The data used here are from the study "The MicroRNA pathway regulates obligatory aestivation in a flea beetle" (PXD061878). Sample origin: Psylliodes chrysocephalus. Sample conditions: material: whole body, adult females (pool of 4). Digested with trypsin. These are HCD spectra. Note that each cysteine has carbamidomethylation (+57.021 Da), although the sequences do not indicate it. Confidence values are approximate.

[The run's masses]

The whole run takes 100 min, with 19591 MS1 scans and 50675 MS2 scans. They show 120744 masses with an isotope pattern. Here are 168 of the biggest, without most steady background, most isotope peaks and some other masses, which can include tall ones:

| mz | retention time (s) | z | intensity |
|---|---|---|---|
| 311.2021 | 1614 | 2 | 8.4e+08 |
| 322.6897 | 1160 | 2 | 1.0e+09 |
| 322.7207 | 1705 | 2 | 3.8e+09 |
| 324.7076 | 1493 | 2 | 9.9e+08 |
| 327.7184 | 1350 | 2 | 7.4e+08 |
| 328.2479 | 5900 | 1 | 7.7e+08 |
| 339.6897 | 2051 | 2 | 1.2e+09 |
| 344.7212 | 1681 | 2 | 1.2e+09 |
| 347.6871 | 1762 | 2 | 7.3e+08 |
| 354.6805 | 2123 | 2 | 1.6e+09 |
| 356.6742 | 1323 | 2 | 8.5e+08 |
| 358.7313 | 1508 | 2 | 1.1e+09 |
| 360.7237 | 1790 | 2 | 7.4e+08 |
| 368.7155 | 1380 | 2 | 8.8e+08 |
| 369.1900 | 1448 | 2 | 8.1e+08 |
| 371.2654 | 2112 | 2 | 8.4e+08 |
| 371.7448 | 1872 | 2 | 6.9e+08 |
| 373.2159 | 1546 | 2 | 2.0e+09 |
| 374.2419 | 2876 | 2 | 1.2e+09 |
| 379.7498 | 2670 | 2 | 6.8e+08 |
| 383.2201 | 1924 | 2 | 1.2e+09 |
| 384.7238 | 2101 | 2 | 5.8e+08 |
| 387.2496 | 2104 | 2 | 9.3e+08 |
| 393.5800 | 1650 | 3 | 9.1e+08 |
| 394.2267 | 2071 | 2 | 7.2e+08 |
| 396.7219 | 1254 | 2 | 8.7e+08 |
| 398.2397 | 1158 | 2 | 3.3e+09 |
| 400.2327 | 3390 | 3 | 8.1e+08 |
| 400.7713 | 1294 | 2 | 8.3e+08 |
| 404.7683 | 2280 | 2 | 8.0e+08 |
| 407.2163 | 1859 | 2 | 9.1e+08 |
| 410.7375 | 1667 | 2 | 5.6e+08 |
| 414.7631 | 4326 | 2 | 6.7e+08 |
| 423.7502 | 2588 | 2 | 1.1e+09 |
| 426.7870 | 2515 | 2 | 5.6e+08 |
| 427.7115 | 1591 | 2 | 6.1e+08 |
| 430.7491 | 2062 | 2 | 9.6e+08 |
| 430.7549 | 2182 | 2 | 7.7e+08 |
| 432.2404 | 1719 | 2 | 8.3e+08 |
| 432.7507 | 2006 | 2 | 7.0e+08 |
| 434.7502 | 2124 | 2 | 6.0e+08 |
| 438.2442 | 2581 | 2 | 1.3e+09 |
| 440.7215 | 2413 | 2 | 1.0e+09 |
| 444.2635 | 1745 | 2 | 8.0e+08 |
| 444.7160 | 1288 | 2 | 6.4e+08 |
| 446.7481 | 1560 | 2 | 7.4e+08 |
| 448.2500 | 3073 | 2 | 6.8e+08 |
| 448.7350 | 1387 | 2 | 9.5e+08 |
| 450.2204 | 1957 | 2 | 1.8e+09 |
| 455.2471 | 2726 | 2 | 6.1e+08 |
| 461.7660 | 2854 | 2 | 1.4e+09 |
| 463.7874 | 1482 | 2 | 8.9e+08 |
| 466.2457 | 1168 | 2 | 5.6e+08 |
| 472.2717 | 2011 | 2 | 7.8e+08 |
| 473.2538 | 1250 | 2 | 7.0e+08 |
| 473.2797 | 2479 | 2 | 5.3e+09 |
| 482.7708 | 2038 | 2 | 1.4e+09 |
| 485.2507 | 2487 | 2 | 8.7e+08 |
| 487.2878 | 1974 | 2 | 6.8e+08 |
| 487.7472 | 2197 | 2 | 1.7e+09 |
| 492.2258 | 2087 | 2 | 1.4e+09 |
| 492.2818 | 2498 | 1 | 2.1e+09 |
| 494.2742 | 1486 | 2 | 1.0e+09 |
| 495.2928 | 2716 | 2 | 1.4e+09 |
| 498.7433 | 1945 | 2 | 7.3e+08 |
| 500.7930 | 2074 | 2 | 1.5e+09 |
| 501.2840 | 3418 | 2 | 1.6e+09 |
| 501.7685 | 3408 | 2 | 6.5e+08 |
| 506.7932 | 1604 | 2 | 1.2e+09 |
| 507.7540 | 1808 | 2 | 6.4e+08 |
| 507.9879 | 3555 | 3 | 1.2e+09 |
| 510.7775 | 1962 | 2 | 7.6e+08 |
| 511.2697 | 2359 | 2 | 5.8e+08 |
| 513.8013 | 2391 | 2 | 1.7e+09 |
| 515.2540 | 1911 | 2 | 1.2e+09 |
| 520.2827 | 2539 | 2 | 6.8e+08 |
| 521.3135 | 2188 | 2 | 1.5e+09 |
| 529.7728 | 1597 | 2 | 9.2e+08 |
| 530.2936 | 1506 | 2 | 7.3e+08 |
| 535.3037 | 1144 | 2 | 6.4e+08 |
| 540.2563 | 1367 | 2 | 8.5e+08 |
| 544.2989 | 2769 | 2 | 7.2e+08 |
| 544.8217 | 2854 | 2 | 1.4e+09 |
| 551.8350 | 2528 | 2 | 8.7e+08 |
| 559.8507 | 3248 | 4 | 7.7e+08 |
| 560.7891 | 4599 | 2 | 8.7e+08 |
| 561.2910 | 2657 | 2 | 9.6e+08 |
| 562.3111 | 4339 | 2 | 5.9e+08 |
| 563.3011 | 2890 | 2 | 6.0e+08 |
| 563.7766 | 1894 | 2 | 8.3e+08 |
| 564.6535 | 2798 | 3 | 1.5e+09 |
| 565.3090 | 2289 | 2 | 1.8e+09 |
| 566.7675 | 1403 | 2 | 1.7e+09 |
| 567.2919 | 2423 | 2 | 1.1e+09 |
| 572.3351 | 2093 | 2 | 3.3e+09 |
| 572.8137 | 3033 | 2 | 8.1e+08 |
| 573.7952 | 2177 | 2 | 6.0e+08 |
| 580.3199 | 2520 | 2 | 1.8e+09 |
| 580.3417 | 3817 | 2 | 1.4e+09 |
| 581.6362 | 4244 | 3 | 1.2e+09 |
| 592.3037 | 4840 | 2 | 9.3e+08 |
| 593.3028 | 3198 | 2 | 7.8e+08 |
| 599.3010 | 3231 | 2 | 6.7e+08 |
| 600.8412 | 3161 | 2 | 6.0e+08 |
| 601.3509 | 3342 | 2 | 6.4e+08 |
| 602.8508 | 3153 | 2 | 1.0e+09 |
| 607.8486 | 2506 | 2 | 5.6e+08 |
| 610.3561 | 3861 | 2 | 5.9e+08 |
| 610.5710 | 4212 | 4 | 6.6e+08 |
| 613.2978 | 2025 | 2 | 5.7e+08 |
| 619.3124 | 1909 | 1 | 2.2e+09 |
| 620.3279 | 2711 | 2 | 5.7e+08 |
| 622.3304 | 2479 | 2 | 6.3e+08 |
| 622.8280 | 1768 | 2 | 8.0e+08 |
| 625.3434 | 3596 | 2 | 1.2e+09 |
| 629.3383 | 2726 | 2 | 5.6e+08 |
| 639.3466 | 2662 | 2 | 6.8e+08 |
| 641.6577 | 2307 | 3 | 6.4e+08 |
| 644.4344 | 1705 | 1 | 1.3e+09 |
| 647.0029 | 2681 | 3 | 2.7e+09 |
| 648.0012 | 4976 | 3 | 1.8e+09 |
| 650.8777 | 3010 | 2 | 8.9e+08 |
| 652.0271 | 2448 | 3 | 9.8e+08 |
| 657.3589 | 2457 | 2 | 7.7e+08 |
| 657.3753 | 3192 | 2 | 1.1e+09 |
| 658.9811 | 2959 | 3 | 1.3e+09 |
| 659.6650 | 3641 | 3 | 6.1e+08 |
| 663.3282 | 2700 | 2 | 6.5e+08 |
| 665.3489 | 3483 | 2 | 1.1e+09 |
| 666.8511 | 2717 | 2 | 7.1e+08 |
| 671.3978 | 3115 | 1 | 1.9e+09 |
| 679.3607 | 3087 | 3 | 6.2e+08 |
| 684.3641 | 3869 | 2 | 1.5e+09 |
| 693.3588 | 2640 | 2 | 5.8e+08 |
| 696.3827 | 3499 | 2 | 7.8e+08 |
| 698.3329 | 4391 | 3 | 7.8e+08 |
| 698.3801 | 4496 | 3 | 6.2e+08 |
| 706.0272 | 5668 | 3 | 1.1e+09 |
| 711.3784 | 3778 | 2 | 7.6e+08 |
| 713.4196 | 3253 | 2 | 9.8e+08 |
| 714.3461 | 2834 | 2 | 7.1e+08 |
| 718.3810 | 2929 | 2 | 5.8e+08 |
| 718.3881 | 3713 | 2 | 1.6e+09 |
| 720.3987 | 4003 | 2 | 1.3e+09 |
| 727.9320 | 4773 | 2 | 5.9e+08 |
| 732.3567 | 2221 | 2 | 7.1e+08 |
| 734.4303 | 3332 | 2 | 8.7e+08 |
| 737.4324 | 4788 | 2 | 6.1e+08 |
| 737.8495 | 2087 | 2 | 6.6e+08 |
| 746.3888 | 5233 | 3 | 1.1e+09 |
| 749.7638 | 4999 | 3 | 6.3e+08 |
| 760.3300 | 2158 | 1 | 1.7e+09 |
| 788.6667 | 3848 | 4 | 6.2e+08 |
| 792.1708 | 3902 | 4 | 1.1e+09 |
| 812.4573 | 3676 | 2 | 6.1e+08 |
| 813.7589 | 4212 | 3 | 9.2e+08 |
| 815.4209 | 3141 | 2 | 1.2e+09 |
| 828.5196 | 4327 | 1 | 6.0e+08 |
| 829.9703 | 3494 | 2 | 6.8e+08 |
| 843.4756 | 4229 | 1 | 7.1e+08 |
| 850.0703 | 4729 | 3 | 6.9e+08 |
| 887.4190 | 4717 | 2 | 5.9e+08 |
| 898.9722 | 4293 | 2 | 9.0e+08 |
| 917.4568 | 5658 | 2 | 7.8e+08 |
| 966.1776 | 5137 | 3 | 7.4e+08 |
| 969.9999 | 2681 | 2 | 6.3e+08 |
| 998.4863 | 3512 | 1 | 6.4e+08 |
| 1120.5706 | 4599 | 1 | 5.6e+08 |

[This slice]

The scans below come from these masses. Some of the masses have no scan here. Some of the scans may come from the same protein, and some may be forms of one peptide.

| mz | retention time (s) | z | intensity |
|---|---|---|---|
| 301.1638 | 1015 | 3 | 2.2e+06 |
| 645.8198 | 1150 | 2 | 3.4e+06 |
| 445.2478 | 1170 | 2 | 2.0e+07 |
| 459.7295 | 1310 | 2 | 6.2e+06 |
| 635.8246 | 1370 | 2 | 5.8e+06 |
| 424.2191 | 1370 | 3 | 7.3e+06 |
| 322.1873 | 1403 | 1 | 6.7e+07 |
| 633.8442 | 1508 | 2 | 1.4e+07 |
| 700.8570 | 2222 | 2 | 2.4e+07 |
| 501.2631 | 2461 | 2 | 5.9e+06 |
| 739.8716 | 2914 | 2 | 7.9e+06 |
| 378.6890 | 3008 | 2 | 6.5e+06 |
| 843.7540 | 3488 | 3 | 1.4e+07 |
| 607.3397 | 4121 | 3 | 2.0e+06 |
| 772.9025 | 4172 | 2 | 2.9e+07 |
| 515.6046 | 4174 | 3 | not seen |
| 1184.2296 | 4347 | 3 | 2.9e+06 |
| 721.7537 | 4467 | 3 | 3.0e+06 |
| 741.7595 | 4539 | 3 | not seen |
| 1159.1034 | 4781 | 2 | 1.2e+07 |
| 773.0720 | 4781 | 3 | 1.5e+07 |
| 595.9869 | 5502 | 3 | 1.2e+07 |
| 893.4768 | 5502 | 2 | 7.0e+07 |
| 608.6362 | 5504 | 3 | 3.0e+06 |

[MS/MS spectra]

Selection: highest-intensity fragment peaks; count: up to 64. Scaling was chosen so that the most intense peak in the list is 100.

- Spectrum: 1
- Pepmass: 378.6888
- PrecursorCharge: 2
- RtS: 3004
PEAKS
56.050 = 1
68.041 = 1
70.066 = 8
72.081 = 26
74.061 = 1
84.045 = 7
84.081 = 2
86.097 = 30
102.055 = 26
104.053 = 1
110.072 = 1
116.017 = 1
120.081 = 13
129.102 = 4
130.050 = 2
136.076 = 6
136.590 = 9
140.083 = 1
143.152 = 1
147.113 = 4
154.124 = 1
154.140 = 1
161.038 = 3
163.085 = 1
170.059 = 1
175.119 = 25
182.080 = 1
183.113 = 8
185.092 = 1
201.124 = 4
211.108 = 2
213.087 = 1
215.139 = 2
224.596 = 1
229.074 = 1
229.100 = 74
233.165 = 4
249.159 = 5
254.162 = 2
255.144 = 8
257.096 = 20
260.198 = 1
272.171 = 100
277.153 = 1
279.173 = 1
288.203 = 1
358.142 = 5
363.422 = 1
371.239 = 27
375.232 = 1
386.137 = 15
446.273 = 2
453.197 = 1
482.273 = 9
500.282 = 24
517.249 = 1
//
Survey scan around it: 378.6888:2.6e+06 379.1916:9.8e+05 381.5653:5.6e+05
Assigned peaks: none made
Likeliest peptide: unknown

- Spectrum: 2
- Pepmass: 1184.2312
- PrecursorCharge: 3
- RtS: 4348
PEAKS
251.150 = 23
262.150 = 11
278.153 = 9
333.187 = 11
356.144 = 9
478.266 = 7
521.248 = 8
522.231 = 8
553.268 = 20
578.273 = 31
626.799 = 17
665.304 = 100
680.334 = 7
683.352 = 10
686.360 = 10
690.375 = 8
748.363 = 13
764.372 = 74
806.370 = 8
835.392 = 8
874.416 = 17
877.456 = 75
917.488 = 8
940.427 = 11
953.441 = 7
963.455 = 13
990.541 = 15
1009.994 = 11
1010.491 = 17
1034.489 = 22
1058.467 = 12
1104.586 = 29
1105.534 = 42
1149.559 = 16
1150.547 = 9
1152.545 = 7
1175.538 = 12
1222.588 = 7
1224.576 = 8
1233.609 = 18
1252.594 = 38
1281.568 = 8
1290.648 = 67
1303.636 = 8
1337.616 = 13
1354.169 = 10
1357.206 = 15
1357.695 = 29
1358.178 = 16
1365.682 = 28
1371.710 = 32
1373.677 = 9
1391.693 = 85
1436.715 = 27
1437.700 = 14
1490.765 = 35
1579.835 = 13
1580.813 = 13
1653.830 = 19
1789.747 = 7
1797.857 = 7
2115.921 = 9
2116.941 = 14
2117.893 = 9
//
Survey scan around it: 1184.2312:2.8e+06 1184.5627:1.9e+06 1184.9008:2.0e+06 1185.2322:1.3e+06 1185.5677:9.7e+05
Assigned peaks:
* 262.150 = y2 +SR
* 333.187 = y3 +A
* 521.248 = y5 +GM
* 578.273 = y6 +G
* 665.304 = y7 +S
* 764.372 = y8 +V
* 877.456 = y9 +I
* 990.541 = y10 +I
* 1104.586 = y11 +N
* 1290.648 = y13 +GE
* 1391.693 = y14 +T
* 1490.765 = y15 +V
* 1653.830 = y16 +Y
* 748.363 = b7
* 835.392 = b8 +S
* 963.455 = b10 +GA
* 1034.489 = b11 +A
* 1105.534 = b12 +A
* 553.268 = b12++
* 1252.594 = b13 +F
* 626.799 = b13++
* 1365.682 = b14 +L
* 1436.715 = b15 +A
* 1337.616 = b27++
* 1373.677 = y14-H2O
* 940.427 = b20-H2O++
Likeliest peptide: LGEPHDVSGAAAFLASDDGSYVTGENIIVSGGMASR
Posterior probability: 99%
Source protein: Dehydrogenase/reductase SDR family member 4 (PSYICH_LOCUS5197, A0A9P0CM38)

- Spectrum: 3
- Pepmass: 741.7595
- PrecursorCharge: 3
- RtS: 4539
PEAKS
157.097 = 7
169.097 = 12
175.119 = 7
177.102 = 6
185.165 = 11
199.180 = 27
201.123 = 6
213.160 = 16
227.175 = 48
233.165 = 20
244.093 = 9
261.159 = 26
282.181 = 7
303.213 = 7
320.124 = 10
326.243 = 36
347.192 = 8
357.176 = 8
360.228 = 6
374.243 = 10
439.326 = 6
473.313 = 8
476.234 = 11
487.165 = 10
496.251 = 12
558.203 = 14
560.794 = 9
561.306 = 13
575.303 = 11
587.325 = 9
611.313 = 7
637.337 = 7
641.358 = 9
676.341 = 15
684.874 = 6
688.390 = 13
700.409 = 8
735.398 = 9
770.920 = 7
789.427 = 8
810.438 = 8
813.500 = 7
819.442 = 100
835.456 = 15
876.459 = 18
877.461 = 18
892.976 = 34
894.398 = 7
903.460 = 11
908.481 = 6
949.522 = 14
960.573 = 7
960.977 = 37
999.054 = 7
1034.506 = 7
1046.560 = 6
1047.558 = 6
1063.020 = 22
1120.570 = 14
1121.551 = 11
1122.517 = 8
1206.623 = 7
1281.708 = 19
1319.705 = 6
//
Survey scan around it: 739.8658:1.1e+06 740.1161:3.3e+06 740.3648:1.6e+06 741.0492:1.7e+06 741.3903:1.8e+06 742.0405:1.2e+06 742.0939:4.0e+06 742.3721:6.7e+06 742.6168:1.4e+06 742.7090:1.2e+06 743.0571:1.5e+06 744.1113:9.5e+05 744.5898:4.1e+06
Assigned peaks:
* 175.119 = y1 +R
* 587.325 = y6
* 700.409 = y7 +L
* 813.500 = y8 +I
* 960.573 = y9 +F
* 1281.708 = y12 +PSH
* 641.358 = y12++
* 684.874 = y13++ +S
* 735.398 = y14++ +T
* 770.920 = y15++ +A
* 819.442 = y16++ +P
* 892.976 = y17++ +F
* 949.522 = y18++ +L
* 999.054 = y19++ +V
* 227.175 = b2 +IL
* 326.243 = b3 +V
* 439.326 = b4 +L
* 810.438 = y16-H2O++
* 199.180 = a2
* 169.097 = internal PA
* 185.165 = internal LV-CO
* 213.160 = internal LV
* 233.165 = internal LF-CO
* 261.159 = internal LF
* 357.176 = internal PATS
* 360.228 = internal VLF
* 374.243 = internal FIL
* 473.313 = internal LVLF
Likeliest peptide: ILVLFPATSPSHFILGNALGR
Posterior probability: 99%
Source protein: a variant or close relative of UDP-glucuronosyltransferase (PSYICH_LOCUS3482, A0A9P0G8Q3)

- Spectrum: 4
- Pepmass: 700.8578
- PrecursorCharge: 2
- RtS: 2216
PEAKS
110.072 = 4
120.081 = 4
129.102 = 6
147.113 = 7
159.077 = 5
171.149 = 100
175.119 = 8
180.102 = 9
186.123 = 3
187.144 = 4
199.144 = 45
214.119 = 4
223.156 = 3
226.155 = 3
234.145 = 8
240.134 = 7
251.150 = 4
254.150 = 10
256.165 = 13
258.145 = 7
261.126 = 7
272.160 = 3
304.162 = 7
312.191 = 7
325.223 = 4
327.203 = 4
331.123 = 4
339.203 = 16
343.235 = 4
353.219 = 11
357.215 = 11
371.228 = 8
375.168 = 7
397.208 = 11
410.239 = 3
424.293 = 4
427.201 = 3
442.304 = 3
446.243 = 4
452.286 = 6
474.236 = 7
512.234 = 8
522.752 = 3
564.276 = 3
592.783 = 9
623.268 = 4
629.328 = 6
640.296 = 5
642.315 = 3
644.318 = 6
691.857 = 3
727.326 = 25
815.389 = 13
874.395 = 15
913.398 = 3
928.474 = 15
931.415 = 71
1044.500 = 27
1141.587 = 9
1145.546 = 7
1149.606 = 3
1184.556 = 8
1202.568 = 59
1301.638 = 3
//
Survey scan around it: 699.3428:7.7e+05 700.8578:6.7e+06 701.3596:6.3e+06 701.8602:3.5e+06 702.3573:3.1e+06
Assigned peaks:
* 147.113 = y1 +K
* 234.145 = y2 +S
* 397.208 = y3 +Y
* 512.234 = y4 +D
* 640.296 = y5 +Q
* 727.326 = y6 +S
* 874.395 = y7 +F
* 931.415 = y8 +G
* 1044.500 = y9 +L
* 522.752 = y9++
* 1145.546 = y10 +T
* 1202.568 = y11 +G
* 1301.638 = y12 +V
* 199.144 = b2 +VV
* 256.165 = b3 +G
* 357.215 = b4 +T
* 129.102 = y1-H2O
* 623.268 = y5-NH3
* 913.398 = y8-H2O
* 564.276 = y10-H2O++
* 1184.556 = y11-H2O
* 592.783 = y11-H2O++
* 642.315 = y12-H2O++
* 339.203 = b4-H2O
* 452.286 = b5-H2O
* 171.149 = a2
* 691.857 = precursor-H2O++
* 159.077 = internal GT
* 240.134 = internal VGT-H2O
* 254.150 = internal GTL-H2O
* 258.145 = internal VGT
* 272.160 = internal GTL
* 331.123 = internal SQD
* 371.228 = internal VGTL
* 120.081 = imm. F
Likeliest peptide: VVGTLGFSQDYSK
Posterior probability: 99%
Source protein: Glycoside hydrolase family 31 (PSYICH_LOCUS4516, A0A9P0CPN3)
Likely also present: IM[Oxidation]NVIGEPIDER/2 at m/z 701.36, with y1 175.119, b2 261.126, y2 304.162, b3 375.168, b4 474.236, y5 629.328, y7 815.389, y8 928.474, y10 1141.587

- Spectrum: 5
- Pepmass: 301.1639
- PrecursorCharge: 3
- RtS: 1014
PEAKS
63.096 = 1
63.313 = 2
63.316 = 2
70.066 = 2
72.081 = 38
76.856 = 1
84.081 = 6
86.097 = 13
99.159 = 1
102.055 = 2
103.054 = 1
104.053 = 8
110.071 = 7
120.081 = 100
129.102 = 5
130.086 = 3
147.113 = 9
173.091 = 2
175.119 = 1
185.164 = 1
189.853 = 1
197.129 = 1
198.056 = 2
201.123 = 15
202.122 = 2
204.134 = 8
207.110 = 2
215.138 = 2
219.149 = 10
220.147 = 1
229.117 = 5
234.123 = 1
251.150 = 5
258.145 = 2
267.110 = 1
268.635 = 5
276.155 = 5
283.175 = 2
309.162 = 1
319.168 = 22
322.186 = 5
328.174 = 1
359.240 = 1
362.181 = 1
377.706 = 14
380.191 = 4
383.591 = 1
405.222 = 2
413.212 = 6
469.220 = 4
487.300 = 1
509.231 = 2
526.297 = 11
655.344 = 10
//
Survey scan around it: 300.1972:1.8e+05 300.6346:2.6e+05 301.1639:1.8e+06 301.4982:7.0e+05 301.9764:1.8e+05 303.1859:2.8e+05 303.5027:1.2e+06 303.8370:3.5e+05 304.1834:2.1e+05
Assigned peaks:
* 147.113 = y1 +K
* 276.155 = y2 +E
* 413.212 = y3 +H
* 207.110 = y3++
* 526.297 = y4 +L
* 655.344 = y5 +E
* 328.174 = y5++
* 377.706 = y6++ +V
* 129.102 = y1-H2O
* 130.086 = y1-NH3
* 258.145 = y2-H2O
* 319.168 = y5-H2O++
* 219.149 = a2
* 201.123 = internal VE-CO
* 229.117 = internal VE
* 251.150 = internal LH
* 267.110 = internal HE
* 362.181 = internal ELH-H2O
* 380.191 = internal ELH
* 509.231 = internal ELHE
* 72.081 = imm. V
* 84.081 = imm. K-NH3
* 86.097 = imm. L/I
* 102.055 = imm. E
* 110.071 = imm. H
* 120.081 = imm. F
Likeliest peptide: FVELHEK
Posterior probability: 98%
Source protein: Glycoside hydrolase family 31 (PSYICH_LOCUS4516, A0A9P0CPN3)

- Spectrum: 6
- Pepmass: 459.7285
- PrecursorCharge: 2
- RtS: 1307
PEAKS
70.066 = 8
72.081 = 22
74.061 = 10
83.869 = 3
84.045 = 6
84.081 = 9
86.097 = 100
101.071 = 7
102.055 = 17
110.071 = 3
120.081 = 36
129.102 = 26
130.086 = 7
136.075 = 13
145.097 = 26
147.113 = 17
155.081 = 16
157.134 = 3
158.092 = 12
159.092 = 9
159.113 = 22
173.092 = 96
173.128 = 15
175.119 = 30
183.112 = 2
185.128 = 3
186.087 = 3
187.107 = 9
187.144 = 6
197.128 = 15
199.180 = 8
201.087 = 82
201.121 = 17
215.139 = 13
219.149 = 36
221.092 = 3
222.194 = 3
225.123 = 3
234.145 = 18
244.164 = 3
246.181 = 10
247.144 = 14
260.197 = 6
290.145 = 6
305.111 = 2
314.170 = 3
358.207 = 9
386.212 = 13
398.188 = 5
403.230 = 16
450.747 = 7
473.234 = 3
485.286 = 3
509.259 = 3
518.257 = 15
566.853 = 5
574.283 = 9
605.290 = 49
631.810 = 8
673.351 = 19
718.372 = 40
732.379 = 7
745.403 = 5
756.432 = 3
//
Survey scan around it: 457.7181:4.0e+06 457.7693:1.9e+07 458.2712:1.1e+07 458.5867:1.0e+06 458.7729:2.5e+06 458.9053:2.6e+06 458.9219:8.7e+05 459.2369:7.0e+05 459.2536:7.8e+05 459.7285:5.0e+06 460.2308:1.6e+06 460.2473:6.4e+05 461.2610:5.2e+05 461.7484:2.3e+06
Assigned peaks:
* 175.119 = y1 +R
* 290.145 = y2 +D
* 403.230 = y3 +L
* 518.257 = y4 +D
* 605.290 = y5 +S
* 718.372 = y6 +L
* 201.087 = b2 +AE
* 314.170 = b3 +L
* 158.092 = y1-NH3
* 173.092 = a2
* 173.128 = internal LS-CO
* 183.112 = internal LS-H2O
* 201.121 = internal LS
* 84.045 = imm. E-H2O
* 86.097 = imm. L/I
* 102.055 = imm. E
Likeliest peptide: AELSDLDR
Posterior probability: 80%
Runners-up: AELSDIDR 20%
Source protein: Large ribosomal subunit protein eL14 (PSYICH_LOCUS13605, A0A9P0D647)

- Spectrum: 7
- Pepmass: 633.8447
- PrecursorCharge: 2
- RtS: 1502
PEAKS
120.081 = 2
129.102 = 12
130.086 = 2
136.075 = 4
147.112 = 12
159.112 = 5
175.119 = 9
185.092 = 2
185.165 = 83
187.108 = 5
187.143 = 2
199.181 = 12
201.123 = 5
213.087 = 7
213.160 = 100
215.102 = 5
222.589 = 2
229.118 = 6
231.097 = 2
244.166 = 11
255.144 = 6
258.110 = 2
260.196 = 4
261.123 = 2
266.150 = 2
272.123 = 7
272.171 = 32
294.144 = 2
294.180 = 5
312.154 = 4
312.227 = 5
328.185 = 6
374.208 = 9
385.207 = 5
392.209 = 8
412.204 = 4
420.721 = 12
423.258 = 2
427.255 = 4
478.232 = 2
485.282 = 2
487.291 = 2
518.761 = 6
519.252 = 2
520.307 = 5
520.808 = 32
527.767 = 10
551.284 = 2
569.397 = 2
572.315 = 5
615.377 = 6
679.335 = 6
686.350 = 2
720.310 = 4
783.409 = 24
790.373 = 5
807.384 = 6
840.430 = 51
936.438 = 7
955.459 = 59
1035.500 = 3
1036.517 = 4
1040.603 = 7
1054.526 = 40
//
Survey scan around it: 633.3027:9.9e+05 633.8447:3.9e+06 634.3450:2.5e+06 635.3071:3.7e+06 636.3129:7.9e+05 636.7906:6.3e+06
Assigned peaks:
* 175.119 = y1 +R
* 272.171 = y2 +P
* 485.282 = y4 +NV
* 572.315 = y5 +S
* 783.409 = y7 +PN
* 392.209 = y7++
* 840.430 = y8 +G
* 420.721 = y8++
* 955.459 = y9 +D
* 478.232 = y9++
* 1054.526 = y10 +V
* 527.767 = y10++
* 213.160 = b2 +VL
* 312.227 = b3 +V
* 427.255 = b4 +D
* 255.144 = y2-NH3
* 412.204 = y8-NH3++
* 1036.517 = y10-H2O
* 518.761 = y10-H2O++
* 519.252 = y10-NH3++
* 185.165 = a2
* 187.108 = internal VD-CO
* 215.102 = internal VD
* 272.123 = internal VDG
* 328.185 = internal LVD
* 385.207 = internal LVDG
Likeliest peptide: VLVDGPNSNVPR
Posterior probability: 99%
Source protein: Large ribosomal subunit protein eL14 (PSYICH_LOCUS13605, A0A9P0D647)

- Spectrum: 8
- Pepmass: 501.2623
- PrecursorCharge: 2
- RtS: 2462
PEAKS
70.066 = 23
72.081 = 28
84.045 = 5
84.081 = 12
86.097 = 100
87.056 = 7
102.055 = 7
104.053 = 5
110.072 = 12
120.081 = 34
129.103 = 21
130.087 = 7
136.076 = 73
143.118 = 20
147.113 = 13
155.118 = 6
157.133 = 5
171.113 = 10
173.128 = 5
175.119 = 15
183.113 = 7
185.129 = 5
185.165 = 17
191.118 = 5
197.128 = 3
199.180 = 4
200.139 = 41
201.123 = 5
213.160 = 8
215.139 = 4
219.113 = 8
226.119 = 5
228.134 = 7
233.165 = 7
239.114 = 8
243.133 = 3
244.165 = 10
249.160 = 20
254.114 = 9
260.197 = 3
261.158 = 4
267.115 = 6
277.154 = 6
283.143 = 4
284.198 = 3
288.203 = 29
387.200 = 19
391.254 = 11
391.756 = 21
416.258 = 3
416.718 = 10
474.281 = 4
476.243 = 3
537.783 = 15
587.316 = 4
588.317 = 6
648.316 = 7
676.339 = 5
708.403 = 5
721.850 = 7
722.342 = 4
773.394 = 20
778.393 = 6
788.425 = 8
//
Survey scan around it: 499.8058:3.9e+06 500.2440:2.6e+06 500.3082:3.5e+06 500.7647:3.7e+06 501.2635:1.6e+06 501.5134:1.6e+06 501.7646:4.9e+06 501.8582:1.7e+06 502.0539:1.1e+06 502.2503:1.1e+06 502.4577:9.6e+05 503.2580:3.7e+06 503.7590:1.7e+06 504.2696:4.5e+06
Assigned peaks: none made
Likeliest peptide: no peptide assigned

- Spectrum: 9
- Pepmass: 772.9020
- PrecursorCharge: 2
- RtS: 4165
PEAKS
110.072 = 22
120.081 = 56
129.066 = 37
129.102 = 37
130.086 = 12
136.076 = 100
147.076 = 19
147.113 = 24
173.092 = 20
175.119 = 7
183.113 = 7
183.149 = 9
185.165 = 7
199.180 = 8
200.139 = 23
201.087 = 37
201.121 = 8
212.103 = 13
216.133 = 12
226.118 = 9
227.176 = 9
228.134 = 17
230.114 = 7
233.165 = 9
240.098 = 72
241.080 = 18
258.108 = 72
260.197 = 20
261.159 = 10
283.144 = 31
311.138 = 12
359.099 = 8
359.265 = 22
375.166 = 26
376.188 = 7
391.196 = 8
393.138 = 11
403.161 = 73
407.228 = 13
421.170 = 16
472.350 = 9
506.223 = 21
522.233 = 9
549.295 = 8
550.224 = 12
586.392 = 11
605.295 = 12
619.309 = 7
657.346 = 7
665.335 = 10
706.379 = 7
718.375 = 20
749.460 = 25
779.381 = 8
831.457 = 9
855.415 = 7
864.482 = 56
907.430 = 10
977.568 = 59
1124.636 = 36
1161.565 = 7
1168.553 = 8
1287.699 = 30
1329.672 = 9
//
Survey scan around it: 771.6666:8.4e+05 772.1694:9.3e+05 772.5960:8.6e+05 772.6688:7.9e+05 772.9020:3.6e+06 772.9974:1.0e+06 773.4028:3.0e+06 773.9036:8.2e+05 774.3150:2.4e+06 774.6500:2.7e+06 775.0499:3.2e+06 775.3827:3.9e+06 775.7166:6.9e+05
Assigned peaks:
* 147.113 = y1 +K
* 260.197 = y2 +L
* 359.265 = y3 +V
* 472.350 = y4 +I
* 586.392 = y5 +N
* 749.460 = y6 +Y
* 864.482 = y7 +D
* 977.568 = y8 +L
* 1124.636 = y9 +F
* 1287.699 = y10 +Y
* 258.108 = b2 +EQ
* 421.170 = b3 +Y
* 129.102 = y1-H2O
* 130.086 = y1-NH3
* 240.098 = b2-H2O
* 241.080 = b2-NH3
* 403.161 = b3-H2O
* 550.224 = b4-H2O
* 230.114 = a2
* 200.139 = internal NI-CO
* 228.134 = internal NI
* 233.165 = internal FL-CO
* 261.159 = internal FL
* 283.144 = internal YF-CO
* 311.138 = internal YF
* 376.188 = internal FLD
* 391.196 = internal YNI
* 393.138 = internal DYN
* 506.223 = internal LDYN
* 120.081 = imm. F
* 136.076 = imm. Y
Likeliest peptide: EQYFLDYNIVLK
Posterior probability: 99%
Source protein: Glycoside hydrolase family 31 (PSYICH_LOCUS4516, A0A9P0CPN3)

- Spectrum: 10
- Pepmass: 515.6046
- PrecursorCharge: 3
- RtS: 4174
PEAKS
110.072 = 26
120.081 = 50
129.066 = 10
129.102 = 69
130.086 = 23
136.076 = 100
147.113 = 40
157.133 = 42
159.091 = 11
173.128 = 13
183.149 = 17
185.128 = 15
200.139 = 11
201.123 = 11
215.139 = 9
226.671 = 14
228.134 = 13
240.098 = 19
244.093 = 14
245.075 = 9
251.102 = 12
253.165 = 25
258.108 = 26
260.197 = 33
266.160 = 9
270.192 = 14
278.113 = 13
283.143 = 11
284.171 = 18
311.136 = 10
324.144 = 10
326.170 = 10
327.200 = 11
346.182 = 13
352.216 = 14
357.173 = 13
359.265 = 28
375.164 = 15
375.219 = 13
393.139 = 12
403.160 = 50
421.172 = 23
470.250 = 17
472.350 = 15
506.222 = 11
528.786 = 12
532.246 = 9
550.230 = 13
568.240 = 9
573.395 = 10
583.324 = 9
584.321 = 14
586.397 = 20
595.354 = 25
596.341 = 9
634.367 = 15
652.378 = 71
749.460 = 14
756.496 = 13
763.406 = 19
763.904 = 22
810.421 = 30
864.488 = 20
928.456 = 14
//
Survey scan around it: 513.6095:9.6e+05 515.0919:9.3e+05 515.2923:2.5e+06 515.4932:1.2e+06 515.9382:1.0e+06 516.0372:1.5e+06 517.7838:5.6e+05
The same neutral mass as scan 9, in a different charge state and at about the same time. Recurring here: scan 9's b3, y1, y2, y3, y4, y5, y6 and y7.
Assigned peaks:
* 147.113 = y1 +K
* 260.197 = y2 +L
* 359.265 = y3 +V
* 472.350 = y4 +I
* 586.397 = y5 +N
* 749.460 = y6 +Y
* 864.488 = y7 +D
* 258.108 = b2 +EQ
* 421.172 = b3 +Y
* 568.240 = b4 +F
* 129.102 = y1-H2O
* 130.086 = y1-NH3
* 240.098 = b2-H2O
* 403.160 = b3-H2O
* 550.230 = b4-H2O
* 327.200 = internal NIV
* 393.139 = internal DYN
* 506.222 = internal LDYN
* 120.081 = imm. F
* 136.076 = imm. Y
Likeliest peptide: EQYFLDYNIVLK
Posterior probability: 99%
Source protein: Glycoside hydrolase family 31 (PSYICH_LOCUS4516, A0A9P0CPN3)

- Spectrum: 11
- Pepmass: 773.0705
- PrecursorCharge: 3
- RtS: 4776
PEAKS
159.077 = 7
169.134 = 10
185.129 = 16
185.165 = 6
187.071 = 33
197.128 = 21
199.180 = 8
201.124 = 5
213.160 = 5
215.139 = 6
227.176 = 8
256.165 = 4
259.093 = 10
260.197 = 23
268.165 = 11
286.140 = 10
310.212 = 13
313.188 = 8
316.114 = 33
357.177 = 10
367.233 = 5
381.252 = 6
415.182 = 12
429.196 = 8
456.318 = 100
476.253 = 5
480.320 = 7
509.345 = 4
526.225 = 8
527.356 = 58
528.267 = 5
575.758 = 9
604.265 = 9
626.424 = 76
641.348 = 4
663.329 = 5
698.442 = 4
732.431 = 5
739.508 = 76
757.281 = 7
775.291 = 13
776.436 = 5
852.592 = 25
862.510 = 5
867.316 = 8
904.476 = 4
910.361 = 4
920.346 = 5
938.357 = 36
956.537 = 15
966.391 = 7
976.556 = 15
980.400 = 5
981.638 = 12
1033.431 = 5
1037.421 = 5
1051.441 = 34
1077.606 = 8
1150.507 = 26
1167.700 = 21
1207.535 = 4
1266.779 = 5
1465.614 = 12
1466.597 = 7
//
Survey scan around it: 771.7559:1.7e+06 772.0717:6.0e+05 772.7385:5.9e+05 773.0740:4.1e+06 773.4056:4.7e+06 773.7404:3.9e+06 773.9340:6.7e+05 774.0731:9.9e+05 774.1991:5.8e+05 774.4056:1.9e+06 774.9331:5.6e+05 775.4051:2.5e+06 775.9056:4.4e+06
Assigned peaks:
* 260.197 = y2 +IK
* 456.318 = y4 +PV
* 527.356 = y5 +A
* 626.424 = y6 +V
* 739.508 = y7 +L
* 852.592 = y8 +I
* 981.638 = y9 +E
* 1167.700 = y11 +GE
* 1266.779 = y12 +V
* 185.129 = b2 +AL
* 256.165 = b3 +A
* 775.291 = b7
* 938.357 = b8 +Y
* 1051.441 = b9 +L
* 1150.507 = b10 +V
* 1207.535 = b11 +G
* 1465.614 = b13 +EE
* 757.281 = b7-H2O
* 920.346 = b8-H2O
* 1033.431 = b9-H2O
* 910.361 = a8
* 159.077 = internal GE-CO
* 169.134 = internal PV-CO
* 185.165 = internal LV-CO
* 187.071 = internal GE
* 197.128 = internal PV
* 199.180 = internal IL-CO
* 213.160 = internal LV
* 227.176 = internal IL
* 259.093 = internal EE
* 268.165 = internal VAP
* 286.140 = internal VGE
* 310.212 = internal PVI
* 316.114 = internal GEE
* 367.233 = internal VAPV
* 381.252 = internal LVAP
* 415.182 = internal VGEE
* 429.196 = internal GEEI
Likeliest peptide: ALACDDEYLVGEEILVAPVIK
Posterior probability: 99%
Source protein: Glycoside hydrolase family 31 (PSYICH_LOCUS4516, A0A9P0CPN3)

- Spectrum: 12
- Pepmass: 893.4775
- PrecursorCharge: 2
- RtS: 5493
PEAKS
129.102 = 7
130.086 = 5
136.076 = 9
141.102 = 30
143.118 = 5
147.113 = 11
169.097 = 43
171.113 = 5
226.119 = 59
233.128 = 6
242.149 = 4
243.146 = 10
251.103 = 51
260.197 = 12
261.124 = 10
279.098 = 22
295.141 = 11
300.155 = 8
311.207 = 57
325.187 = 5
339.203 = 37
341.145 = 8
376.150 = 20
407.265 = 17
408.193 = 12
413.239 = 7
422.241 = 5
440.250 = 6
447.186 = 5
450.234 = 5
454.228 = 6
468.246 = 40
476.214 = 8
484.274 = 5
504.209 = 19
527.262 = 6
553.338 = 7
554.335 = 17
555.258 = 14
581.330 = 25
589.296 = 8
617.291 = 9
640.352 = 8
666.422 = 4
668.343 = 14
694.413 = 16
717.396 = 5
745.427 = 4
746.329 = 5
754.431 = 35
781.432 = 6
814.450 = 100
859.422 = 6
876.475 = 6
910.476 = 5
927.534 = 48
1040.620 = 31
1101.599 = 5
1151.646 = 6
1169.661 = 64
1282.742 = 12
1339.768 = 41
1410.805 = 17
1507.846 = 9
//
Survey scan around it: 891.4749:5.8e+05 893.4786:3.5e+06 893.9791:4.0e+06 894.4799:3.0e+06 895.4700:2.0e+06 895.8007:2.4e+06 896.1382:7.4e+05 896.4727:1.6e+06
Assigned peaks:
* 147.113 = y1 +K
* 260.197 = y2 +L
* 407.265 = y3 +F
* 554.335 = y4 +F
* 717.396 = y5 +Y
* 814.450 = y6 +P
* 927.534 = y7 +L
* 1040.620 = y8 +I
* 1169.661 = y9 +E
* 1282.742 = y10 +I
* 1339.768 = y11 +G
* 1410.805 = y12 +A
* 1507.846 = y13 +P
* 754.431 = y13++
* 279.098 = b2 +DY
* 376.150 = b3 +P
* 447.186 = b4 +A
* 504.209 = b5 +G
* 617.291 = b6 +I
* 746.329 = b7 +E
* 859.422 = b8 +I
* 129.102 = y1-H2O
* 130.086 = y1-NH3
* 1151.646 = y9-H2O
* 745.427 = y13-H2O++
* 251.103 = a2
* 476.214 = a5
* 589.296 = a6
* 141.102 = internal PA-CO
* 143.118 = internal GI-CO
* 169.097 = internal PA
* 171.113 = internal GI
* 226.119 = internal PAG
* 233.128 = internal YP-CO
* 242.149 = internal AGI
* 261.124 = internal YP
* 300.155 = internal GIE
* 339.203 = internal PAGI
* 408.193 = internal PYF
* 413.239 = internal GIEI
* 468.246 = internal PAGIE
* 555.258 = internal PYFF
* 581.330 = internal PAGIEI
* 668.343 = internal PYFFL
* 136.076 = imm. Y
Likeliest peptide: DYPAGIEILPYFFLK
Posterior probability: 99%
Source protein: Glycoside hydrolase family 31 (PSYICH_LOCUS4516, A0A9P0CPN3)

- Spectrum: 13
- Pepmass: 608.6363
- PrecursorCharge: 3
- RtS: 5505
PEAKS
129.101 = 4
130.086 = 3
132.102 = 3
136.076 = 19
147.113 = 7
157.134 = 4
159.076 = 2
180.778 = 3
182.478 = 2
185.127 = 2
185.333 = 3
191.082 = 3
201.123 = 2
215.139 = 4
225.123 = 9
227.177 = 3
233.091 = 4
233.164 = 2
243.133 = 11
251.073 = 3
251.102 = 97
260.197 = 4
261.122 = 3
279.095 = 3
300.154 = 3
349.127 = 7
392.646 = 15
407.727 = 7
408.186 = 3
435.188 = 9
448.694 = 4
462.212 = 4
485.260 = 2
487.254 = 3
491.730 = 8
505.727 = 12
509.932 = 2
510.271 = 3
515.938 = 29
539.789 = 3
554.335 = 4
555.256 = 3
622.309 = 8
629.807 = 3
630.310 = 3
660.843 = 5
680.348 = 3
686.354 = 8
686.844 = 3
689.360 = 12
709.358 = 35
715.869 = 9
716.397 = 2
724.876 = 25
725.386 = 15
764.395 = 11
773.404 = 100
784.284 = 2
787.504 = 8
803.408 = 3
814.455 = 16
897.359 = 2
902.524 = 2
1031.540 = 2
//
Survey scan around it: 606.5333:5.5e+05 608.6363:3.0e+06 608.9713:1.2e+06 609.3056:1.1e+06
Compared with scan 12, this peptide measures about 37.95 Da heavier. Shared peaks include that scan's b2, y1, y2, y4 and y6. Moved by the same mass, divided by the ion's charge: scan 12's b7 to 784.284, b8 to 897.359, y13++ to 773.404.
Assigned peaks:
* 147.113 = y1 +K
* 260.197 = y2 +L
* 554.335 = y4 +FF
* 814.455 = y6 +PY
* 407.727 = y6++
* 660.843 = y10++
* 689.360 = y11++ +G
* 724.876 = y12++ +A
* 773.404 = y13++ +P
* 515.938 = y13+++
* 279.095 = b2 +DY
* 784.284 = b7
* 897.359 = b8 +I
* 129.101 = y1-H2O
* 130.086 = y1-NH3
* 680.348 = y11-H2O++
* 715.869 = y12-H2O++
* 764.395 = y13-H2O++
* 251.102 = a2
* 227.177 = internal IL
* 261.122 = internal YP
* 555.256 = internal PYFF
* 136.076 = imm. Y
Likeliest peptide: DYPAGIEILPYFFLK, carrying a calcium ion in place of two protons (+37.947 Da) at an undetermined site
Posterior probability: 90%
Source protein: Glycoside hydrolase family 31 (PSYICH_LOCUS4516, A0A9P0CPN3)

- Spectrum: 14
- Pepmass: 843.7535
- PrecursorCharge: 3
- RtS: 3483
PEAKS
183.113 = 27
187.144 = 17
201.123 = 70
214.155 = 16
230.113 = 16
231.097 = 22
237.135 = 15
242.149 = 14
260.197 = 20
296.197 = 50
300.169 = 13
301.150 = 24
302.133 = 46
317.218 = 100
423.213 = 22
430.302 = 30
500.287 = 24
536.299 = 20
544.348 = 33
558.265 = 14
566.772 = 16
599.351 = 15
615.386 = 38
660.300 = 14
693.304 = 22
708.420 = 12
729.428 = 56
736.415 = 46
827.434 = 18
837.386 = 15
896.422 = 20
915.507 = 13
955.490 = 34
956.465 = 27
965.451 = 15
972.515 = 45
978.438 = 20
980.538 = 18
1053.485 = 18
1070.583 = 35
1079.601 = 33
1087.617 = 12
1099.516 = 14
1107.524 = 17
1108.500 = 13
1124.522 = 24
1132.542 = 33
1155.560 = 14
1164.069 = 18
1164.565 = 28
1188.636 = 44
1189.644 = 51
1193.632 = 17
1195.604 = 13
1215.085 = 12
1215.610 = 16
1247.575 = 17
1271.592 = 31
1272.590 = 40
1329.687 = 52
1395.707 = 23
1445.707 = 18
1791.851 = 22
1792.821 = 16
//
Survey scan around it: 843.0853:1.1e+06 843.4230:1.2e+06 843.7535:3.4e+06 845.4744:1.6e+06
Assigned peaks:
* 260.197 = y2 +LK
* 317.218 = y3 +G
* 430.302 = y4 +I
* 1792.821 = y16
* 965.451 = y17++ +H
* 1164.565 = y20++ +LWV
* 1215.085 = y21++ +T
* 201.123 = b2 +VT
* 500.287 = b4 +LW
* 599.351 = b5 +V
* 736.415 = b6 +H
* 980.538 = b8 +PF
* 1079.601 = b9 +V
* 1193.632 = b10 +N
* 1395.707 = b12 +SD
* 300.169 = y6-NH3++
* 827.434 = y8-H2O
* 955.490 = y9-H2O
* 956.465 = y9-NH3
* 558.265 = y10-H2O++
* 1099.516 = y19-NH3++
* 1155.560 = y20-H2O++
* 183.113 = b2-H2O
* 296.197 = b3-H2O
* 708.420 = a6
* 237.135 = internal VH
* 301.150 = internal VNS
* 423.213 = internal WVH
* 536.299 = internal LWVH
* 660.300 = internal PFVNSD
Likeliest peptide: VTLWVHPFVNSDCQDNADIGLK picked at isotope +1
Posterior probability: 90%
Source protein: Glycoside hydrolase family 31 (PSYICH_LOCUS4516, A0A9P0CPN3)

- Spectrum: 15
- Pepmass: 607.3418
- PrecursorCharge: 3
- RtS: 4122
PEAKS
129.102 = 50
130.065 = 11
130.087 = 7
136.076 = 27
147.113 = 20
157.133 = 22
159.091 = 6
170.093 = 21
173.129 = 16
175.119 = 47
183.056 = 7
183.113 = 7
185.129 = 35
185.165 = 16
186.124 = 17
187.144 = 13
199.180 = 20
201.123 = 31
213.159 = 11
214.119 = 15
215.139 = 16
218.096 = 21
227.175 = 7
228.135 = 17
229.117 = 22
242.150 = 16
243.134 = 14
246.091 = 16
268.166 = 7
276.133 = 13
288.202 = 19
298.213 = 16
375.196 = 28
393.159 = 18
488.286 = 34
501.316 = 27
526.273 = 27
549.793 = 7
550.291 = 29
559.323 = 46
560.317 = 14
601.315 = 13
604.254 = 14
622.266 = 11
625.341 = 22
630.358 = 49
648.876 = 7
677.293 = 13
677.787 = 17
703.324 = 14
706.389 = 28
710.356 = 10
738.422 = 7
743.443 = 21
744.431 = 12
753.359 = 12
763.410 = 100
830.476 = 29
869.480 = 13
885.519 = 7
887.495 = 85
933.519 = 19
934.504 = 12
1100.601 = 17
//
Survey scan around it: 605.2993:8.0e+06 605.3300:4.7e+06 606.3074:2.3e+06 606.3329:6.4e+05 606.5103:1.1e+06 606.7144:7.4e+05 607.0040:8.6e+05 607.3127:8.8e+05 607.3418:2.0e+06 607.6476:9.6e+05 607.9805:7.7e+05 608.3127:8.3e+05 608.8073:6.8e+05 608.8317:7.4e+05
Assigned peaks:
* 175.119 = y1 +R
* 375.196 = y3 +AE
* 488.286 = y4 +I
* 559.323 = y5 +A
* 706.389 = y6 +F
* 763.410 = y7 +G
* 933.519 = y9 +GI
* 185.129 = b2 +IA
* 298.213 = b3 +I
* 157.133 = a2
* 228.135 = internal GIG
* 276.133 = internal GFA
Likeliest peptide: IAIVTASTEGIGFAIAER picked at isotope +1
Posterior probability: 90%
Source protein: Dehydrogenase/reductase SDR family member 4 (PSYICH_LOCUS5197, A0A9P0CM38)

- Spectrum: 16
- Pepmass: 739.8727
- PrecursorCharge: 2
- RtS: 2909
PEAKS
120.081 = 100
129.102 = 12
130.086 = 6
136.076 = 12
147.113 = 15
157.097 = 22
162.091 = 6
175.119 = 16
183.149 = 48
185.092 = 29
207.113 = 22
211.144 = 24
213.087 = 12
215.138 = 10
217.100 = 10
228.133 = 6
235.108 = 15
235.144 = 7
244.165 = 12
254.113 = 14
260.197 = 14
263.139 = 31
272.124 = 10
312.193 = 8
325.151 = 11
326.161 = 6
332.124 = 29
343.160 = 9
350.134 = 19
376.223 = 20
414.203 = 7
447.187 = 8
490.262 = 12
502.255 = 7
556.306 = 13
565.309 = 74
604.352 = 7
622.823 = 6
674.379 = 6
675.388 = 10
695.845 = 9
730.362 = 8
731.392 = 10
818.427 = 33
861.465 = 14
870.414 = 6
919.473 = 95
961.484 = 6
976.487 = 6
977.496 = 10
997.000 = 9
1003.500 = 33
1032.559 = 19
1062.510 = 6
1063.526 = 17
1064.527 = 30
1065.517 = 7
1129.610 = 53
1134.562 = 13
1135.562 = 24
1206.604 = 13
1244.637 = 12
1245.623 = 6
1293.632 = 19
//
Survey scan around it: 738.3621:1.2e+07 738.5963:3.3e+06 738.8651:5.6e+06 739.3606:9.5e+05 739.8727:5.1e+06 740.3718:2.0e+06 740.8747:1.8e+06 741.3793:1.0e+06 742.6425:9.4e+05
Assigned peaks:
* 147.113 = y1 +K
* 260.197 = y2 +L
* 731.392 = y6
* 818.427 = y7 +S
* 919.473 = y8 +T
* 1032.559 = y9 +I
* 1129.610 = y10 +P
* 565.309 = y10++
* 1244.637 = y11 +D
* 622.823 = y11++
* 235.108 = b2 +FS
* 350.134 = b3 +D
* 447.187 = b4 +P
* 129.102 = y1-H2O
* 130.086 = y1-NH3
* 556.306 = y10-H2O++
* 217.100 = b2-H2O
* 332.124 = b3-H2O
* 207.113 = a2
* 183.149 = internal PI-CO
* 211.144 = internal PI
* 213.087 = internal DP
* 215.138 = internal IT
* 312.193 = internal PIT
* 120.081 = imm. F
Likeliest peptide: FSDPITSNDEILK
Posterior probability: 99%
Source protein: Dehydrogenase/reductase SDR family member 4 (PSYICH_LOCUS5197, A0A9P0CM38)
Likely also present: SPSAASDWAISLDR/2 at m/z 738.36, with y1 175.119, b2 185.092, b3 272.124, b4 343.160, y4 490.262, y6 674.379

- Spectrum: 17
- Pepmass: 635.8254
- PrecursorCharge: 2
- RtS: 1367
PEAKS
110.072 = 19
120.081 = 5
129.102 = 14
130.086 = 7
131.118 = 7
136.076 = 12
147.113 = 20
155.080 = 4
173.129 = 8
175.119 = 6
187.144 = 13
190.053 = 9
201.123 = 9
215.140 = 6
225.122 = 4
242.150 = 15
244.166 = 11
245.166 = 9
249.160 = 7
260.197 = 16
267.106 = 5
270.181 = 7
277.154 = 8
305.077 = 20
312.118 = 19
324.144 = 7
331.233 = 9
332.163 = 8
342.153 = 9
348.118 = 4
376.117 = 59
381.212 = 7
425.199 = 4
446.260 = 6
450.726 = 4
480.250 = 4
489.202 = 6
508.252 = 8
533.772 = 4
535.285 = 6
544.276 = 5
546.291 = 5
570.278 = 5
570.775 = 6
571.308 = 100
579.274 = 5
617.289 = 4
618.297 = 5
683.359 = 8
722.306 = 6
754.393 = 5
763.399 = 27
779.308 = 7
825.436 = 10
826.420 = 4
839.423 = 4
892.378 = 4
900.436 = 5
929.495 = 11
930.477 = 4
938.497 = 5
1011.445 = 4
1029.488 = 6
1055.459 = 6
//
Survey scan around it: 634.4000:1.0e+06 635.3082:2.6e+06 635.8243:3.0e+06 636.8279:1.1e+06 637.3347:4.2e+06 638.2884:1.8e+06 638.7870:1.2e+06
Assigned peaks:
* 147.113 = y1 +K
* 381.212 = y3 +SF
* 763.399 = y7
* 450.726 = y8++ +H
* 1029.488 = y9 +E
* 579.274 = y10++ +Q
* 242.150 = b2 +LQ
* 508.252 = b4 +EH
* 129.102 = y1-H2O
* 130.086 = y1-NH3
* 277.154 = y2-NH3
* 570.278 = y10-H2O++
* 570.775 = y10-NH3++
* 225.122 = b2-NH3
* 617.289 = internal PGIDSF
* 110.072 = imm. H
* 120.081 = imm. F
Likeliest peptide: LQEHPGIDSFK
Posterior probability: 99%
Source protein: Glycoside hydrolase family 31 (PSYICH_LOCUS4516, A0A9P0CPN3)

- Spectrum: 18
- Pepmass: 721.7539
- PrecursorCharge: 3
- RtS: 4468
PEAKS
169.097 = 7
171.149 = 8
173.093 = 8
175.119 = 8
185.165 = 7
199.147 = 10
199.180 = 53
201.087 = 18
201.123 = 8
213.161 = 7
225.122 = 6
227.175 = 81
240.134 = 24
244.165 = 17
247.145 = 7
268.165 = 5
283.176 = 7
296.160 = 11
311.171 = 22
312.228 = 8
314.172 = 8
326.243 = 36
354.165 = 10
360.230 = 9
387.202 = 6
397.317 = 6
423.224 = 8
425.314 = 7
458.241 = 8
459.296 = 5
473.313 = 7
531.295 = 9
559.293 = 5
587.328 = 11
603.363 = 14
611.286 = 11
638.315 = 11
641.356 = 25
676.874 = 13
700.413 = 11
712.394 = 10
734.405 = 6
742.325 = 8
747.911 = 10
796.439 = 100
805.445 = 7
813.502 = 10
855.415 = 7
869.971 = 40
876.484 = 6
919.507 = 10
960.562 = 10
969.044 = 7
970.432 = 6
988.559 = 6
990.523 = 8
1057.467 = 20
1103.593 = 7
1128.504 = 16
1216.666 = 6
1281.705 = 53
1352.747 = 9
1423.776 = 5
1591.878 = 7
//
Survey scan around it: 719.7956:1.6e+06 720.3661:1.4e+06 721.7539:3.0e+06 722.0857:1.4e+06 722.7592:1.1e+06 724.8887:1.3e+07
Assigned peaks:
* 175.119 = y1 +R
* 587.328 = y6
* 700.413 = y7 +L
* 813.502 = y8 +I
* 960.562 = y9 +F
* 1281.705 = y12 +PSH
* 641.356 = y12++
* 1352.747 = y13 +A
* 676.874 = y13++
* 1423.776 = y14 +A
* 712.394 = y14++
* 747.911 = y15++ +A
* 1591.878 = y16 +P
* 796.439 = y16++
* 869.971 = y17++ +F
* 919.507 = y18++ +V
* 969.044 = y19++ +V
* 227.175 = b2 +IL
* 326.243 = b3 +V
* 425.314 = b4 +V
* 199.180 = a2
* 397.317 = a4
* 169.097 = internal PA
* 185.165 = internal LV-CO
* 213.161 = internal LV
* 240.134 = internal PAA
* 247.145 = internal VF
* 311.171 = internal PAAA
* 312.228 = internal LVV
* 387.202 = internal FPAA
* 459.296 = internal LVVF
Likeliest peptide: ILVVFPAAAPSHFILGNALGR
Posterior probability: 99%
Source protein: UDP-glucuronosyltransferase (PSYICH_LOCUS3482, A0A9P0G8Q3)
Likely also present: EALASDLMGMFEK/2 at m/z 721.34, with b2 201.087, b3 314.172, y3 423.224, y5 611.286, y6 742.325, y7 855.415, y8 970.432, y9 1057.467, y10 1128.504

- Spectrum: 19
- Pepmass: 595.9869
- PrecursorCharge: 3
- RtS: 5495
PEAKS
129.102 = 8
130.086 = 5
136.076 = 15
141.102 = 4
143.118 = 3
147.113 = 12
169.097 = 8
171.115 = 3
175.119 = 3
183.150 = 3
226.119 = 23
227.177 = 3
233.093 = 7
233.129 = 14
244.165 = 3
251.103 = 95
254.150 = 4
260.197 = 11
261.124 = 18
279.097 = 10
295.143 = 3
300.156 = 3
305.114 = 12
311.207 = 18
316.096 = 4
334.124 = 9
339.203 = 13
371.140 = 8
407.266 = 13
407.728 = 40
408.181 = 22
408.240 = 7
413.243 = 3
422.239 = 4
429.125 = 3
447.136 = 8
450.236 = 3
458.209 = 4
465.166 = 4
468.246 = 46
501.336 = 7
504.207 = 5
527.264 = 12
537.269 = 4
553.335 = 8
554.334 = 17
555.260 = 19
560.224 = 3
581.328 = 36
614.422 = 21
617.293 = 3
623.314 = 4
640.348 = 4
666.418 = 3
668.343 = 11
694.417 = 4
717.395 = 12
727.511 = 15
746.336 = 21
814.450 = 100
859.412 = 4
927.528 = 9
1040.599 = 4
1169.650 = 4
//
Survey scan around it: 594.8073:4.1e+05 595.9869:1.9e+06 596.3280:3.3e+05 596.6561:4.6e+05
The same neutral mass as scan 12, at another charge and at about the same time. Recurring here: scan 12's y1, y2, y3, y4, y5, y6, y7 and y9.
Assigned peaks:
* 147.113 = y1 +K
* 260.197 = y2 +L
* 407.266 = y3 +F
* 554.334 = y4 +F
* 717.395 = y5 +Y
* 814.450 = y6 +P
* 407.728 = y6++
* 927.528 = y7 +L
* 1169.650 = y9 +EI
* 279.097 = b2 +DY
* 504.207 = b5 +PAG
* 617.293 = b6 +I
* 746.336 = b7 +E
* 859.412 = b8 +I
* 129.102 = y1-H2O
* 130.086 = y1-NH3
* 251.103 = a2
* 141.102 = internal PA-CO
* 143.118 = internal GI-CO
* 169.097 = internal PA
* 171.115 = internal GI
* 226.119 = internal PAG
* 227.177 = internal IL
* 233.129 = internal YP-CO
* 261.124 = internal YP
* 295.143 = internal FF
* 300.156 = internal GIE
* 339.203 = internal PAGI
* 413.243 = internal GIEI
* 458.209 = internal YFF
* 468.246 = internal PAGIE
* 555.260 = internal PYFF
* 581.328 = internal PAGIEI
* 668.343 = internal PYFFL
* 136.076 = imm. Y
Likeliest peptide: DYPAGIEILPYFFLK
Posterior probability: 99%
Source protein: Glycoside hydrolase family 31 (PSYICH_LOCUS4516, A0A9P0CPN3)

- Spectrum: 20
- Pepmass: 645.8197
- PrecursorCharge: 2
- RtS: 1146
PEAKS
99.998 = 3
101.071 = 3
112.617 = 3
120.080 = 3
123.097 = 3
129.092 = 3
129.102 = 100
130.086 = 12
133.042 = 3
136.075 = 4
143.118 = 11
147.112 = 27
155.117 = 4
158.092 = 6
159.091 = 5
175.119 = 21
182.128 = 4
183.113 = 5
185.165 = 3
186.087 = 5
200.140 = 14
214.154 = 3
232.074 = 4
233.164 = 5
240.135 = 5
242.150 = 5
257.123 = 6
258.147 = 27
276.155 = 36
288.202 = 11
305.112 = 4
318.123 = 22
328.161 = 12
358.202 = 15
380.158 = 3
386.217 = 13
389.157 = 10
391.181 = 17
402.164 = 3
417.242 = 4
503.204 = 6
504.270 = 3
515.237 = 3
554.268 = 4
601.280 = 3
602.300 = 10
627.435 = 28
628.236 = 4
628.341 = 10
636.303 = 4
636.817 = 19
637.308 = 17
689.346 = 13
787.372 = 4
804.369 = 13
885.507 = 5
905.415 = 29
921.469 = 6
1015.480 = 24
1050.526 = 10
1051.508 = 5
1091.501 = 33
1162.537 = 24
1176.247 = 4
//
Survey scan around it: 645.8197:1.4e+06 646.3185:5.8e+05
Assigned peaks:
* 147.112 = y1 +K
* 276.155 = y2 +E
* 391.181 = y3 +D
* 504.270 = y4 +I
* 689.346 = y6 +AN
* 804.369 = y7 +D
* 905.415 = y8 +T
* 1091.501 = y9 +W
* 1162.537 = y10 +A
* 200.140 = b2 +KA
* 386.217 = b3 +W
* 602.300 = b5 +TD
* 787.372 = b7 +AN
* 1015.480 = b9 +ID
* 129.102 = y1-H2O
* 130.086 = y1-NH3
* 258.147 = y2-H2O
* 601.280 = y5-NH3
* 182.128 = b2-H2O
* 183.113 = b2-NH3
* 328.161 = b6-H2O++
* 636.817 = precursor-H2O++
* 637.308 = precursor-NH3++
* 158.092 = internal AN-CO
* 186.087 = internal AN
* 402.164 = internal TDAN
* 159.091 = imm. W
Likeliest peptide: KAWTDANIDEK
Posterior probability: 99%
Source protein: Large ribosomal subunit protein eL14 (PSYICH_LOCUS13605, A0A9P0D647)

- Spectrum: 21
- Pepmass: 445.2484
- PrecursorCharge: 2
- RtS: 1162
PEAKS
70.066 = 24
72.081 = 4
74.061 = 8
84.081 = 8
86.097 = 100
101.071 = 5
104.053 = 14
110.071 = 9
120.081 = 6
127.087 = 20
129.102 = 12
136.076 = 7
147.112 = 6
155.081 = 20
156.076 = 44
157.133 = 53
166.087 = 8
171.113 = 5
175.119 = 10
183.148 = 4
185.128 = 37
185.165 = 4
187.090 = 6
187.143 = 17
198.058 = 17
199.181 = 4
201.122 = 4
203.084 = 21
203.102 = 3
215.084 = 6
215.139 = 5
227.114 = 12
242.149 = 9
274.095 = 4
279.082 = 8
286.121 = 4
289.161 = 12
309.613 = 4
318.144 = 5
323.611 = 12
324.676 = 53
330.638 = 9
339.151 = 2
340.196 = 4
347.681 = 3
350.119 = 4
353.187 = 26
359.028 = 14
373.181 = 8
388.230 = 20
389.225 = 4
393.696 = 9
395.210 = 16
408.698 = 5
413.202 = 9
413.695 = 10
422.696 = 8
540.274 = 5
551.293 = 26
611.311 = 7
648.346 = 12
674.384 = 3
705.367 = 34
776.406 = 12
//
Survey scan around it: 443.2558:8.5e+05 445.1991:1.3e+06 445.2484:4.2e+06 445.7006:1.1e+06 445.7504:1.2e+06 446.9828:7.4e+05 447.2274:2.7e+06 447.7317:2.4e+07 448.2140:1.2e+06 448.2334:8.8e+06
Assigned peaks:
* 175.119 = y1 +R
* 289.161 = y2 +N
* 388.230 = y3 +V
* 551.293 = y4 +Y
* 648.346 = y5 +P
* 324.676 = y5++
* 705.367 = y6 +G
* 353.187 = y6++
* 776.406 = y7 +A
* 185.128 = b2 +LA
* 242.149 = b3 +G
* 157.133 = a2
* 127.087 = internal GP-CO
* 155.081 = internal GP
* 318.144 = internal GPY
* 70.066 = imm. P
* 72.081 = imm. V
* 86.097 = imm. L/I
* 136.076 = imm. Y
Likeliest peptide: LAGPYVNR
Posterior probability: 99%
Source protein: Glycoside hydrolase family 31 (PSYICH_LOCUS4516, A0A9P0CPN3)

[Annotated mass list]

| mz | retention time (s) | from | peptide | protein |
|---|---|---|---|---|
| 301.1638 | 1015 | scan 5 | FVELHEK | Glycoside hydrolase family 31 (A0A9P0CPN3) |
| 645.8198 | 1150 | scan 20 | KAWTDANIDEK | Large ribosomal subunit protein eL14 (A0A9P0D647) |
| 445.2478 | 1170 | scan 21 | LAGPYVNR | Glycoside hydrolase family 31 (A0A9P0CPN3) |
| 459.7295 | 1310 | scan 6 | AELSDLDR (I or L uncertain) | Large ribosomal subunit protein eL14 (A0A9P0D647) |
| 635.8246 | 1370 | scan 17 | LQEHPGIDSFK | Glycoside hydrolase family 31 (A0A9P0CPN3) |
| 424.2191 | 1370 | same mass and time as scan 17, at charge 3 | LQEHPGIDSFK | Glycoside hydrolase family 31 (A0A9P0CPN3) |
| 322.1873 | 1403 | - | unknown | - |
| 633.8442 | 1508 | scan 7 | VLVDGPNSNVPR | Large ribosomal subunit protein eL14 (A0A9P0D647) |
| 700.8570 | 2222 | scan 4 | VVGTLGFSQDYSK | Glycoside hydrolase family 31 (A0A9P0CPN3) |
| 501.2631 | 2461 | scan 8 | unknown | - |
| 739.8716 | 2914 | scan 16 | FSDPITSNDEILK | Dehydrogenase/reductase SDR family member 4 (A0A9P0CM38) |
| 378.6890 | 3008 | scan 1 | unknown | - |
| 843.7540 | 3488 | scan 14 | VTLWVHPFVNSDCQDNADIGLK picked at isotope +1 | Glycoside hydrolase family 31 (A0A9P0CPN3) |
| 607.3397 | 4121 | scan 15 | IAIVTASTEGIGFAIAER picked at isotope +1 | Dehydrogenase/reductase SDR family member 4 (A0A9P0CM38) |
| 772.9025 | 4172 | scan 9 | EQYFLDYNIVLK | Glycoside hydrolase family 31 (A0A9P0CPN3) |
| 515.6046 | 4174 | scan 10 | EQYFLDYNIVLK | Glycoside hydrolase family 31 (A0A9P0CPN3) |
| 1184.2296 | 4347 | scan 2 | LGEPHDVSGAAAFLASDDGSYVTGENIIVSGGMASR | Dehydrogenase/reductase SDR family member 4 (A0A9P0CM38) |
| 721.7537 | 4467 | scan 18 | ILVVFPAAAPSHFILGNALGR | UDP-glucuronosyltransferase (A0A9P0G8Q3) |
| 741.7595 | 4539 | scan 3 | ILVLFPATSPSHFILGNALGR | a variant or close relative of UDP-glucuronosyltransferase (A0A9P0G8Q3) |
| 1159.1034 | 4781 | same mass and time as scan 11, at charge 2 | ALACDDEYLVGEEILVAPVIK | Glycoside hydrolase family 31 (A0A9P0CPN3) |
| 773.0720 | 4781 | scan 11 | ALACDDEYLVGEEILVAPVIK | Glycoside hydrolase family 31 (A0A9P0CPN3) |
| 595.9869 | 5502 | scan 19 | DYPAGIEILPYFFLK | Glycoside hydrolase family 31 (A0A9P0CPN3) |
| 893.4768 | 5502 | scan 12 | DYPAGIEILPYFFLK | Glycoside hydrolase family 31 (A0A9P0CPN3) |
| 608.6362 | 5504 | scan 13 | DYPAGIEILPYFFLK with a calcium ion in place of two protons (+37.947 Da); the site is not settled | Glycoside hydrolase family 31 (A0A9P0CPN3) |

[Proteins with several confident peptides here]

- Scans 2, 15 and 16: 3 peptides of Dehydrogenase/reductase SDR family member 4 (PSYICH_LOCUS5197, A0A9P0CM38). These scans cover residues 12-29, 196-208 and 219-254 of its 255 residues.
- Scans 3 and 18: 2 peptides of UDP-glucuronosyltransferase (PSYICH_LOCUS3482, A0A9P0G8Q3) or of its close relatives.
- Scans 4, 5, 9, 10, 11, 12, 13, 14, 17, 19 and 21: 8 peptides of Glycoside hydrolase family 31 (PSYICH_LOCUS4516, A0A9P0CPN3). These scans cover residues 54-66, 190-209, 310-331, 374-384, 530-536, 569-589 and 621-635 of its 636 residues.
- Scans 6, 7 and 20: 3 peptides of Large ribosomal subunit protein eL14 (PSYICH_LOCUS13605, A0A9P0D647). These scans cover residues 69-80, 108-118 and 135-142 of its 203 residues.